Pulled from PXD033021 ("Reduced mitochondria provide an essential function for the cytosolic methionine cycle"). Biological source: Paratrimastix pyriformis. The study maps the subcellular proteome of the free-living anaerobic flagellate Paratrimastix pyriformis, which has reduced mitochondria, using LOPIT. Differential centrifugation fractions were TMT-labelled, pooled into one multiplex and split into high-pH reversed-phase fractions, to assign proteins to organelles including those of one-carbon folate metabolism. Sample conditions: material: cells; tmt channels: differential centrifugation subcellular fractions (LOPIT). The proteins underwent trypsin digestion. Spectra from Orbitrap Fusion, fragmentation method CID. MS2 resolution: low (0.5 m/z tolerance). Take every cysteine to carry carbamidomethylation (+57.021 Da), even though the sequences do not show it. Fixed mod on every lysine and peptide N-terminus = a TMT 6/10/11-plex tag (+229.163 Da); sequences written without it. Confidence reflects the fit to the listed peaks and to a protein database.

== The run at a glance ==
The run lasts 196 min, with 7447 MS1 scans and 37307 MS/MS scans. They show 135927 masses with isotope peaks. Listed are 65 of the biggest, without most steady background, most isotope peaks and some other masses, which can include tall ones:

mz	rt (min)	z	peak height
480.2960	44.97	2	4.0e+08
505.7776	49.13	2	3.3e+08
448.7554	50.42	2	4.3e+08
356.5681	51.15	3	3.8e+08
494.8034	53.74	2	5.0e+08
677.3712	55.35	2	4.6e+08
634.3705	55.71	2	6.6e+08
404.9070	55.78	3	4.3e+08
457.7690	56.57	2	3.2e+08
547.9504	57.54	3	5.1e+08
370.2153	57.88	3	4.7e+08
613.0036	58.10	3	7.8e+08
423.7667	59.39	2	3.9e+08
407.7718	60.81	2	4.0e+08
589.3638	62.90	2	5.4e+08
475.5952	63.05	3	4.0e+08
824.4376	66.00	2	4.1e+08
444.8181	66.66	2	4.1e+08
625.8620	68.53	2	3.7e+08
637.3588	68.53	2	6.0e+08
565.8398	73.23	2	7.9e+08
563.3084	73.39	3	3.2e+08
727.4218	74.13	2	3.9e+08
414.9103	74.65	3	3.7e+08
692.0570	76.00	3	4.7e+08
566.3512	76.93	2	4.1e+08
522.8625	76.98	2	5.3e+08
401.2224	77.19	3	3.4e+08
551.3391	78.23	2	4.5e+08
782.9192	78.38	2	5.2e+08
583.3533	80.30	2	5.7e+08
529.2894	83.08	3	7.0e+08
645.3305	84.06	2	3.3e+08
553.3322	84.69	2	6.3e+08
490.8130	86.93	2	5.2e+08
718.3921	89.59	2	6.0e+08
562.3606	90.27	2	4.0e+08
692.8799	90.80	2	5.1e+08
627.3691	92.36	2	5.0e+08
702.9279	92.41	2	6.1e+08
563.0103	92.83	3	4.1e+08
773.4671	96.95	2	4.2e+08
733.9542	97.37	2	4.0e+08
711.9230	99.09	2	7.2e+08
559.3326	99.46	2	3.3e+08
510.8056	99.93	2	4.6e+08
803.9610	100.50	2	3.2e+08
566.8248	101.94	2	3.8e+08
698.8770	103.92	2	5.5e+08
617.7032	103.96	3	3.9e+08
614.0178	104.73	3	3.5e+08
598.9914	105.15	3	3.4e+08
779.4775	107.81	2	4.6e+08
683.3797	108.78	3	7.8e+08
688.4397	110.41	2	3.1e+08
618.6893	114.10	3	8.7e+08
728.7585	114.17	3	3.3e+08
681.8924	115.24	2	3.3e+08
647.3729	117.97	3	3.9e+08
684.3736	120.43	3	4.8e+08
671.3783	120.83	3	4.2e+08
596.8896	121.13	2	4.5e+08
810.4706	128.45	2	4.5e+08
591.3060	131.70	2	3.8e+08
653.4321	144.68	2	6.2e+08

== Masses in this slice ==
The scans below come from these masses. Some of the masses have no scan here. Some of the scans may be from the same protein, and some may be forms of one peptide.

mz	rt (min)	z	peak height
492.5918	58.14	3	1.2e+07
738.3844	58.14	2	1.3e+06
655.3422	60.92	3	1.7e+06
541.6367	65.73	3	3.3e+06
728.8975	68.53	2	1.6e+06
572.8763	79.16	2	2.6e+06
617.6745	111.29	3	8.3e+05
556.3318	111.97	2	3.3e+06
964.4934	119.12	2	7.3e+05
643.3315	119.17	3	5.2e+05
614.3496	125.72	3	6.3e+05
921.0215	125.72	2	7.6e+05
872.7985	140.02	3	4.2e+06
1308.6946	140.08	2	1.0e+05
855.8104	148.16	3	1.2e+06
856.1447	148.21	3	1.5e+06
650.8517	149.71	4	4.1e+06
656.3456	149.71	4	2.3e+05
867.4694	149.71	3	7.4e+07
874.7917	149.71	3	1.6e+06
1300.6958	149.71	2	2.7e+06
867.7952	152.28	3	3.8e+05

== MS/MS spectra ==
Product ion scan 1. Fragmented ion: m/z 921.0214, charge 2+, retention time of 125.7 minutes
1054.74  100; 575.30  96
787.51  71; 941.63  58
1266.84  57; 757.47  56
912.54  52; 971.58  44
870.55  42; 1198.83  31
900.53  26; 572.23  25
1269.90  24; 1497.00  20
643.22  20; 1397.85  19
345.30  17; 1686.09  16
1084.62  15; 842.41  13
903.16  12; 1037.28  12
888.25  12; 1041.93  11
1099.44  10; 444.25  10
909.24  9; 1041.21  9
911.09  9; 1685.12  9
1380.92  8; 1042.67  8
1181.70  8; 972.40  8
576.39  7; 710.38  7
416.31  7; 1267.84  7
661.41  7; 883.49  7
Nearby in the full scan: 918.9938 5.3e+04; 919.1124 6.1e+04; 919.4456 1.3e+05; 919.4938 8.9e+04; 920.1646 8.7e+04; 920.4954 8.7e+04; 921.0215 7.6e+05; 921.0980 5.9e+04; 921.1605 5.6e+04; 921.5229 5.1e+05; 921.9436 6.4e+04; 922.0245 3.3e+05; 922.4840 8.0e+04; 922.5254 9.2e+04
Peak identities: 575.30: y5, 787.51: y7, 900.53: y8, 971.58: y9, 1084.62: y10, 1198.83: y11, 1269.90: y12, 1397.85: y13, 1497.00: y14, 345.30: b1, 444.25: b2, 572.23: b3, 643.22: b4, 757.47: b5, 870.55: b6, 941.63: b7, 1054.74: b8, 1266.84: b10, 883.49: y8-NH3, 1181.70: y11-NH3, 1380.92: y13-NH3, 416.31: a2, 842.41: a6, 576.39: y5 isotope, 972.40: y9 isotope, 1267.84: b10 isotope
Peptide call: DVQANIALPDSLLSR, 99%

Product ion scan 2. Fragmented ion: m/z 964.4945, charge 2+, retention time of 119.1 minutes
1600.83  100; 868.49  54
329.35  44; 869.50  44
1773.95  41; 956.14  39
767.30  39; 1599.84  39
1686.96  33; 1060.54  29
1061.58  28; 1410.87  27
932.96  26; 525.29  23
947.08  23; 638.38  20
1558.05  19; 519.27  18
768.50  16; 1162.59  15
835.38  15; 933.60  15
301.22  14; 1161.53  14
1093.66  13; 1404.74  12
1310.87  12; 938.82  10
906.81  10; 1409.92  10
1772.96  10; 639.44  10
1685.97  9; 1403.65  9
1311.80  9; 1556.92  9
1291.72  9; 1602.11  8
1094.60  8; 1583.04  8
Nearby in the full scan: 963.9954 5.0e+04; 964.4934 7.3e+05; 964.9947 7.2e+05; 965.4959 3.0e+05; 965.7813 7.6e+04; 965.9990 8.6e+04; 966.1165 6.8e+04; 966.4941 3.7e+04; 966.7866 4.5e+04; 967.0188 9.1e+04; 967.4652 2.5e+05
Peak identities: 519.27: y4, 835.38: y7, 1060.54: y9, 1161.53: y10, 1403.65: y12, 1599.84: y14, 329.35: b1, 525.29: b3, 638.38: b4, 767.30: b5, 868.49: b6, 1093.66: b8, 1310.87: b10, 1409.92: b11, 1556.92: b12, 1685.97: b13, 1772.96: b14, 1583.04: y14-NH3, 301.22: a1, 639.44: b4 isotope, 768.50: b5 isotope, 1094.60: b8 isotope, 1311.80: b10 isotope
Peptide call: VPVLETPQGCVFESH, 99%

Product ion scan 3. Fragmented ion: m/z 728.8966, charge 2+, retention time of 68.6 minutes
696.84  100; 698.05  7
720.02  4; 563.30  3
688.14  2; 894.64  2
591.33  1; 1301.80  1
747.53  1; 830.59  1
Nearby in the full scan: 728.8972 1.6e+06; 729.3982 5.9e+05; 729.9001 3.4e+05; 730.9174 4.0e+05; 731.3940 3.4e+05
Peak identities: 591.33: y3, 747.53: y5, 563.30: b3, 720.02: p-H2O 2+
Peptide call: GFEM[+15.9949]GVTNK, 80%

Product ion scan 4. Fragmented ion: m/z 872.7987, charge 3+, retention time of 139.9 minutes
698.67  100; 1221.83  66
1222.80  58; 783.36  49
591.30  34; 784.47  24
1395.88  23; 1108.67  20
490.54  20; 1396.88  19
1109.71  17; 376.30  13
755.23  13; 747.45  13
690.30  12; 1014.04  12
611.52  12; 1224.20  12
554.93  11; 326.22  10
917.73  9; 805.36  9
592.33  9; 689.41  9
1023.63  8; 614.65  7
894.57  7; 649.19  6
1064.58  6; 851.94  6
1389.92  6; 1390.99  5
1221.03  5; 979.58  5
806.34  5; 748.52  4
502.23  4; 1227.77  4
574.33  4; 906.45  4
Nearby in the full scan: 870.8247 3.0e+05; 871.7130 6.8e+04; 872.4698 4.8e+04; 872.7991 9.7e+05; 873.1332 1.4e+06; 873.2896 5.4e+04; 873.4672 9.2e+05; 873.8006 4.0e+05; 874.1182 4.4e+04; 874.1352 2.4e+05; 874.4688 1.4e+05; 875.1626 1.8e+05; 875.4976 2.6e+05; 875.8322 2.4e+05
Peak identities: 376.30: y1, 591.30: y3, 690.30: y4, 747.45: y5, 894.57: y6, 1023.63: y7, 1227.77: y9, 614.65: y9 2+, 1395.88: y11, 698.67: y11 2+, 755.23: y12 2+, 917.73: y15 2+, 783.36: b4, 979.58: b6, 1108.67: b7, 554.93: b7 2+, 1221.83: b8, 611.52: b8 2+, 1389.92: b10, 574.33: y3-NH3, 689.41: y11-H2O 2+, 490.54: y2 or b6 2+, 592.33: y3 isotope, 748.52: y5 isotope, 784.47: b4 isotope, 1109.71: b7 isotope, 1222.80: b8 isotope, 1390.99: b10 isotope, 1396.88: y11 isotope
Peptide call: YYNIPVEIPAGFEM[+15.9949]GVTNK, 99%

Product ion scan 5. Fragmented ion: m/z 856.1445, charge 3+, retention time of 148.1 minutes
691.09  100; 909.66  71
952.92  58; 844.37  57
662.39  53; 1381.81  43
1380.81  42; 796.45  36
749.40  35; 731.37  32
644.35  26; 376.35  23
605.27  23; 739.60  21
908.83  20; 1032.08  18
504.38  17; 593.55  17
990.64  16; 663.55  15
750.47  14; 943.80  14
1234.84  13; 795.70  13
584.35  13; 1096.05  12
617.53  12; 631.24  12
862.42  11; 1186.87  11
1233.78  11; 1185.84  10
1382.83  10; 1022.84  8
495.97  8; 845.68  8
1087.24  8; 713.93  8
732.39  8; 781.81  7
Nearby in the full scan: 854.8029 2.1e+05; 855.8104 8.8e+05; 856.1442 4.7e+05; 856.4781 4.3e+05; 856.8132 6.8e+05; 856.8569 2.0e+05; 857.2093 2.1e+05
Peak identities: 376.35: y1, 504.38: y2, 605.27: y3, 662.39: y4, 749.40: y5, 862.42: y6, 1185.84: y9, 593.55: y9 2+, 731.37: y11 2+, 631.24: b3, 990.64: b6, 495.97: b6 2+, 1233.78: b8, 617.53: b8 2+, 1380.81: b9, 691.09: b9 2+, 739.60: b10 2+, 952.92: b14 2+, 1096.05: b17 2+, 644.35: y4-H2O, 845.68: y6-NH3, 943.80: b14-H2O 2+, 1022.84: b16-H2O 2+, 663.55: y4 isotope, 750.47: y5 isotope, 1381.81: b9 isotope
Peptide call: LCQPYVDQFPLLLSGTQK isolated at M+1, 98%

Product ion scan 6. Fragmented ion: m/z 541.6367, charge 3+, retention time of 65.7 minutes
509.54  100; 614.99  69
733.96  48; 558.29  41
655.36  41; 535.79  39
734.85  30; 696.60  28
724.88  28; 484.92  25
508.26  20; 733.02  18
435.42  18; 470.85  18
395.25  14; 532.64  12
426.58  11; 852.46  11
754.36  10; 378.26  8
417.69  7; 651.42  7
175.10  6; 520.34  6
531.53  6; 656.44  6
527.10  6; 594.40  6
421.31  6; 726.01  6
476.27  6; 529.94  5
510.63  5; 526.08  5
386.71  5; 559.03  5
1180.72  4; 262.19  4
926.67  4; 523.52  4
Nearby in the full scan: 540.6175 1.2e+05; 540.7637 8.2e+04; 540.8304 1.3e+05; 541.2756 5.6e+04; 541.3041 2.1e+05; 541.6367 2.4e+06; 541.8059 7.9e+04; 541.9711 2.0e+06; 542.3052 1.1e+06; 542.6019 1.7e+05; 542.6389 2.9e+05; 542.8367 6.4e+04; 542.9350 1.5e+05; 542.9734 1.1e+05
Peak identities: 175.10: y1, 395.25: y3, 508.26: y4, 655.36: y5, 754.36: y6, 1180.72: y11, 435.42: b7 2+, 484.92: b8 2+, 558.29: b9 2+, 614.99: b10 2+, 696.60: b11 2+, 724.88: b12 2+, 594.40: b4-NH3, 651.42: b5-NH3, 852.46: b7-NH3, 535.79: p-H2O 3+, 656.44: y5 isotope
Peptide call: GRPAGSNVFLYGR, 99%

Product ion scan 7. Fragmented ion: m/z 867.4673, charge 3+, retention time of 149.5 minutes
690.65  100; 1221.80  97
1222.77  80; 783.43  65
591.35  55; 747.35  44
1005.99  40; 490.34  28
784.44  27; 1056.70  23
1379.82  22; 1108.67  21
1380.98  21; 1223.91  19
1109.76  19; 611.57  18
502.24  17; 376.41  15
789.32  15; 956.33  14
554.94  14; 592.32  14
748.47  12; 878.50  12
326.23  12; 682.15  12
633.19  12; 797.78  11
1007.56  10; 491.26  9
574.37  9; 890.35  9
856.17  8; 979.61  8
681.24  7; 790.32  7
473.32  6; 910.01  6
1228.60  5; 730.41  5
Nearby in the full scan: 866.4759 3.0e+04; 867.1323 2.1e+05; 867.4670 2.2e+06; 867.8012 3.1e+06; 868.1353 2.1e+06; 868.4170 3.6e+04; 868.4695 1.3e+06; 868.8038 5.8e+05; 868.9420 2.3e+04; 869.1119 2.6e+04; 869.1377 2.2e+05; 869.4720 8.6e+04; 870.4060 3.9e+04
Compared with scan 4, the neutral mass is about 15.99 Da lighter. Shared peaks include scan 4's b4, b6, b7, b7 2+, b8, b8 2+, y1 and y3. Shifted by that mass: that scan's y6 to 878.50, y7 to 1007.56, y11 to 1379.82.
Peak identities: 376.41: y1, 490.34: y2, 591.35: y3, 878.50: y6, 1007.56: y7, 1379.82: y11, 783.43: b4, 979.61: b6, 1108.67: b7, 554.94: b7 2+, 1221.80: b8, 611.57: b8 2+, 797.78: b12 2+, 956.33: b15 2+, 1005.99: b16 2+, 473.32: y2-NH3, 574.37: y3-NH3, 730.41: y5-NH3, 681.24: y11-H2O 2+, 690.65: y11 2+ or y4, 747.35: y5 or y12 2+, 491.26: y2 isotope, 592.32: y3 isotope, 784.44: b4 isotope, 1109.76: b7 isotope, 1222.77: b8 isotope, 1380.98: y11 isotope
Peptide call: YYNIPVEIPAGFEMGVTNK, 99%

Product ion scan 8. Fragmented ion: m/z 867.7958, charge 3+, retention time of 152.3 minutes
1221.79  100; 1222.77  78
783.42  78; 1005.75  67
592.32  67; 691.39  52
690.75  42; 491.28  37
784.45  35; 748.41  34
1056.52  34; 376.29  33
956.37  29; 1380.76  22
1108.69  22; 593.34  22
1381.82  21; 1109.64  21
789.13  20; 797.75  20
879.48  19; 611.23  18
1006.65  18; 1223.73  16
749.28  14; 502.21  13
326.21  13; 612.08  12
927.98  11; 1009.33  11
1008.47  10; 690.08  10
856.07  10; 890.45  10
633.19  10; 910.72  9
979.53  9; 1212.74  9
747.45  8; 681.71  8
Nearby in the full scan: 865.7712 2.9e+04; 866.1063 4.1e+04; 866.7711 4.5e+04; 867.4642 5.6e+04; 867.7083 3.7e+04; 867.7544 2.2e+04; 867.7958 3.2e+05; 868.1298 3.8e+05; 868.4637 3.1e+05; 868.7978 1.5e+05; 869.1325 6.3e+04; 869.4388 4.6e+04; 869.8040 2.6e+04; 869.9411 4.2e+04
Compared with scan 7, this peptide measures about 0.99 Da heavier. The peaks in common include that scan's b4, b6, b7, b8, b12 2+, b15 2+, b16 2+ and y1.
Peak identities: 376.29: y1, 491.28: y2, 592.32: y3, 691.39: y4, 748.41: y5, 879.48: y6, 1008.47: y7, 1212.74: y9, 1380.76: y11, 690.75: y11 2+, 747.45: y12 2+, 783.42: b4, 979.53: b6, 1108.69: b7, 1221.79: b8, 797.75: b12 2+, 956.37: b15 2+, 1005.75: b16 2+, 1056.52: b17 2+, 593.34: y3 isotope, 749.28: y5 isotope, 784.45: b4 isotope, 1222.77: b8 isotope, 1381.82: y11 isotope
Peptide call: YYNIPVEIPAGFEMGVTN[+0.9840]K, 98%

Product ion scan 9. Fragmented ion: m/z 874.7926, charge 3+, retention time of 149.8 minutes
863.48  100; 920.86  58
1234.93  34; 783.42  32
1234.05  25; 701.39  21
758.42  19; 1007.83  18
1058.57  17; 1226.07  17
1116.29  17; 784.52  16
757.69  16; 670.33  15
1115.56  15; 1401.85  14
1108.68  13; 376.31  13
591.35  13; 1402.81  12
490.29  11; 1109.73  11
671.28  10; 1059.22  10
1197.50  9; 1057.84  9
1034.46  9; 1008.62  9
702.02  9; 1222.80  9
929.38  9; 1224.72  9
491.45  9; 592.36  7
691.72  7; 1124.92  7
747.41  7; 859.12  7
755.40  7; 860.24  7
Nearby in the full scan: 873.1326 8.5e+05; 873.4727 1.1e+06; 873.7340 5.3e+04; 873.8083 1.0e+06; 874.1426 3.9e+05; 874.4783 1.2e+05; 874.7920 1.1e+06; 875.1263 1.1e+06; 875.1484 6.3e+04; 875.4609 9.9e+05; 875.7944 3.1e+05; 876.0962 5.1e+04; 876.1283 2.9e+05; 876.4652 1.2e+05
Against scan 7, this peptide measures about 21.98 Da heavier. Recurring here: scan 7's b4, b7, y1, y2 and y3. Shifted by that mass: scan 7's y11 to 1401.85.
Peak identities: 376.31: y1, 490.29: y2, 591.35: y3, 747.41: y5, 1401.85: y11, 701.39: y11 2+, 920.86: y15 2+, 1034.46: y17 2+, 670.33: b3, 783.42: b4, 1108.68: b7, 929.38: b14-H2O 2+, 755.40: a4, 784.52: b4 isotope, 1109.73: b7 isotope, 1402.81: y11 isotope
Peptide call: YYNIPVEIPAGFEMGVTNK with a sodium ion in place of a proton (+21.982 Da); the site is not settled, 90%

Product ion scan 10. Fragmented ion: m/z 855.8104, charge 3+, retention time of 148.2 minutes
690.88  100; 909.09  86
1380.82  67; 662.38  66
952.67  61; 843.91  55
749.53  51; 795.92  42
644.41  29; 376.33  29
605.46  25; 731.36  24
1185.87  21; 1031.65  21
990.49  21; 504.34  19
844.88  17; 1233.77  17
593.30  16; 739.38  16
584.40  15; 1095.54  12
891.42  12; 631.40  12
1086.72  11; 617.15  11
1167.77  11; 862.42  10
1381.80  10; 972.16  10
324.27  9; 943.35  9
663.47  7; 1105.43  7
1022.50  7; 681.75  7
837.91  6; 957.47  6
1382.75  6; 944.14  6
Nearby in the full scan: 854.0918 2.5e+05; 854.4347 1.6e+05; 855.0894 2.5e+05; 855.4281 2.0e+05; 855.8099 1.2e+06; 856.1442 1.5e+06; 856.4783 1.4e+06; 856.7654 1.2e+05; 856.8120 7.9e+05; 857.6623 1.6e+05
Peak identities: 376.33: y1, 504.34: y2, 605.46: y3, 662.38: y4, 749.53: y5, 862.42: y6, 1185.87: y9, 593.30: y9 2+, 837.91: y13 2+, 631.40: b3, 891.42: b5, 990.49: b6, 1105.43: b7, 1233.77: b8, 1380.82: b9, 690.88: b9 2+, 739.38: b10 2+, 795.92: b11 2+, 909.09: b13 2+, 952.67: b14 2+, 1031.65: b16 2+, 1095.54: b17 2+, 644.41: y4-H2O, 957.47: y7-H2O, 1167.77: y9-H2O, 584.40: y9-H2O 2+, 681.75: b9-H2O 2+, 843.91: b12-H2O 2+, 972.16: b15-H2O 2+, 1022.50: b16-H2O 2+, 1086.72: b17-H2O 2+, 731.36: y11 2+ or y5-H2O, 663.47: y4 isotope, 1381.80: b9 isotope
Peptide call: LCQPYVDQFPLLLSGTQK, 99%

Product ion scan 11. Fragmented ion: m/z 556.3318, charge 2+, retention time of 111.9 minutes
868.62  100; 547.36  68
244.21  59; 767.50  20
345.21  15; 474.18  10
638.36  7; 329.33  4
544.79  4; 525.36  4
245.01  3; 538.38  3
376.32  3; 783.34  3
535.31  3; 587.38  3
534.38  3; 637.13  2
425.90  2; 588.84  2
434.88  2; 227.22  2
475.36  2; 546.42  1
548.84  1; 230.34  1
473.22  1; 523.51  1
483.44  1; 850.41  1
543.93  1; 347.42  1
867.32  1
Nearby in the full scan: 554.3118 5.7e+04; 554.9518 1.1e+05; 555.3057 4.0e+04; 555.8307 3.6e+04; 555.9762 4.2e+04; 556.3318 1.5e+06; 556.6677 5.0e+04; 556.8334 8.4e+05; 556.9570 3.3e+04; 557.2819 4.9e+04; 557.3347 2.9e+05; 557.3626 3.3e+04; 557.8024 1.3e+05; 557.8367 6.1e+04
Compared with scan 2, this peptide measures about 816.33 Da lighter. Recurring here: that scan's b1, b3, b4, b5 and b6. Moved by the same mass: that scan's y9 to 244.21 (y2 here), y10 to 345.21 (y3 here), y12 to 587.38 (y5 here), y14 to 783.34 (y7 here).
Peak identities: 244.21: y2, 345.21: y3, 474.18: y4, 587.38: y5, 783.34: y7, 329.33: b1, 525.36: b3, 638.36: b4, 767.50: b5, 868.62: b6, 547.36: p-H2O 2+, 475.36: y4 isotope
Peptide call: VPVLETPQ, 99%

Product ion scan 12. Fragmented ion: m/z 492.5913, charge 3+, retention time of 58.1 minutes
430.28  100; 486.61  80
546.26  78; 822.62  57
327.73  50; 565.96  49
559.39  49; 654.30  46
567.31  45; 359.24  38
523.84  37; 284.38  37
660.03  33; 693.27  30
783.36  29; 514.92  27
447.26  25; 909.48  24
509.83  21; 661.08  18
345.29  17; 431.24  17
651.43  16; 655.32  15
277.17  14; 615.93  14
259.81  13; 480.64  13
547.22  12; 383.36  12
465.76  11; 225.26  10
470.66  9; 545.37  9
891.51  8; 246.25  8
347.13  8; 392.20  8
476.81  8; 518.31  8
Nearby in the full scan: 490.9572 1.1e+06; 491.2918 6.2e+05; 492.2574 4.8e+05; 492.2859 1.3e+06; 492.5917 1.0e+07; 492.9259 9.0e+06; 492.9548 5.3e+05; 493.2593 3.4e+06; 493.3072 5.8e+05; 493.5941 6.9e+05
Peak identities: 246.25: y2, 359.24: y3, 430.28: y4, 567.31: y5, 284.38: y5 2+, 654.30: y6, 327.73: y6 2+, 783.36: y7, 392.20: y7 2+, 465.76: y8 2+, 447.26: b2, 546.26: b3, 693.27: b4, 347.13: b4 2+, 909.48: b6, 523.84: b7 2+, 559.39: b8 2+, 615.93: b9 2+, 651.43: b10 2+, 383.36: y7-H2O 2+, 514.92: b7-H2O 2+, 518.31: a3, 486.61: p-H2O 3+, 431.24: y4 isotope, 547.22: b3 isotope, 655.32: y6 isotope
Peptide call: GCVFESHAIAR, 99%

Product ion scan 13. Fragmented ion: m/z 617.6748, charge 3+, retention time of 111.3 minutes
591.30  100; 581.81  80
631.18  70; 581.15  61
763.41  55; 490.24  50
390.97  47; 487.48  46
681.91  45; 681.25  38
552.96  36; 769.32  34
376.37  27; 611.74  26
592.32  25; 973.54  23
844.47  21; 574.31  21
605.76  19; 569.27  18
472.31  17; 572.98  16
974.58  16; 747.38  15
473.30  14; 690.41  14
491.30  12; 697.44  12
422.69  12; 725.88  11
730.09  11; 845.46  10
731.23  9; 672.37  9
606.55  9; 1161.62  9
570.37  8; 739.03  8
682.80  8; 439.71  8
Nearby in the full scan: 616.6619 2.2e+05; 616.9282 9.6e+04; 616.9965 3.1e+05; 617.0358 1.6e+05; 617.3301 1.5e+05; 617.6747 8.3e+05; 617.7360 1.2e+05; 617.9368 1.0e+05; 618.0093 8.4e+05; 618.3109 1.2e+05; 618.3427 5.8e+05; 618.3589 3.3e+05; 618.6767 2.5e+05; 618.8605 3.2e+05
Compared with scan 7, the neutral mass is about 749.38 Da lighter. Recurring here: that scan's y1, y2 and y3. Moved by the same mass, divided by the ion's charge: scan 7's b8 to 472.31 (b2 here), b12 2+ to 422.69 (b6 2+ here), b15 2+ to 581.15 (b9 2+ here), b16 2+ to 631.18 (b10 2+ here).
Peak identities: 376.37: y1, 490.24: y2, 591.30: y3, 690.41: y4, 747.38: y5, 439.71: y6 2+, 472.31: b2, 569.27: b3, 697.44: b5, 844.47: b6, 422.69: b6 2+, 973.54: b7, 487.48: b7 2+, 552.96: b8 2+, 1161.62: b9, 581.15: b9 2+, 631.18: b10 2+, 681.25: b11 2+, 574.31: y3-NH3, 672.37: y4-H2O or b11-H2O 2+, 611.74: p-H2O 3+, 491.30: y2 isotope, 570.37: b3 isotope, 592.32: y3 isotope, 845.46: b6 isotope, 974.58: b7 isotope
Peptide call: EIPAGFEMGVTNK, 99%

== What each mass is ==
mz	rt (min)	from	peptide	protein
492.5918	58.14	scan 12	GCVFESHAIAR	DNA helicase (A0ABQ8ULA4)
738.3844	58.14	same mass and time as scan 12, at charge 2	GCVFESHAIAR	DNA helicase (A0ABQ8ULA4)
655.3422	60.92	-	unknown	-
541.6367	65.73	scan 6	GRPAGSNVFLYGR	DNA helicase (A0ABQ8ULA4)
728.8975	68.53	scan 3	GFEM[+15.9949]GVTNK (uncertain)	DNA helicase (A0ABQ8ULA4), if the peptide is right
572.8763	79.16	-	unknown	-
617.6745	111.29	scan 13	EIPAGFEMGVTNK	DNA helicase (A0ABQ8ULA4)
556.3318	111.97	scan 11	VPVLETPQ	DNA helicase (A0ABQ8ULA4)
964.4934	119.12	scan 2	VPVLETPQGCVFESH	DNA helicase (A0ABQ8ULA4)
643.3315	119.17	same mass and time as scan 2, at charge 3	VPVLETPQGCVFESH	DNA helicase (A0ABQ8ULA4)
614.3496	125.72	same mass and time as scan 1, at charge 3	DVQANIALPDSLLSR	DNA helicase (A0ABQ8ULA4)
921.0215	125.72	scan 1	DVQANIALPDSLLSR	DNA helicase (A0ABQ8ULA4)
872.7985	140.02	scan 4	YYNIPVEIPAGFEM[+15.9949]GVTNK	DNA helicase (A0ABQ8ULA4)
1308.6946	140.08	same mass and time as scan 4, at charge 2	YYNIPVEIPAGFEM[+15.9949]GVTNK	DNA helicase (A0ABQ8ULA4)
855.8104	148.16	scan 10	LCQPYVDQFPLLLSGTQK	DNA helicase (A0ABQ8ULA4)
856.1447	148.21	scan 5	LCQPYVDQFPLLLSGTQK isolated at M+1	DNA helicase (A0ABQ8ULA4)
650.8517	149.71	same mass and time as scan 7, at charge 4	YYNIPVEIPAGFEMGVTNK	DNA helicase (A0ABQ8ULA4)
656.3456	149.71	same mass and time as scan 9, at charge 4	YYNIPVEIPAGFEMGVTNK with a sodium ion in place of a proton (+21.982 Da) (unlocalised)	DNA helicase (A0ABQ8ULA4)
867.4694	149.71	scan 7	YYNIPVEIPAGFEMGVTNK	DNA helicase (A0ABQ8ULA4)
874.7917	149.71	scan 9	YYNIPVEIPAGFEMGVTNK with a sodium ion in place of a proton (+21.982 Da); the site is not settled	DNA helicase (A0ABQ8ULA4)
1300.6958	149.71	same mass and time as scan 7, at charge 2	YYNIPVEIPAGFEMGVTNK	DNA helicase (A0ABQ8ULA4)
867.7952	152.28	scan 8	YYNIPVEIPAGFEMGVTN[+0.9840]K	DNA helicase (A0ABQ8ULA4)

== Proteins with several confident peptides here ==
- Scans 1, 2, 4, 5, 6, 7, 8, 9, 10, 11, 12 and 13: 8 peptides of DNA helicase (PAPYR_5678, A0ABQ8ULA4). These scans cover residues 26-43, 493-507, 922-940, 953-971 and 976-988 of its 1495 residues. Scan 3 may belong here too.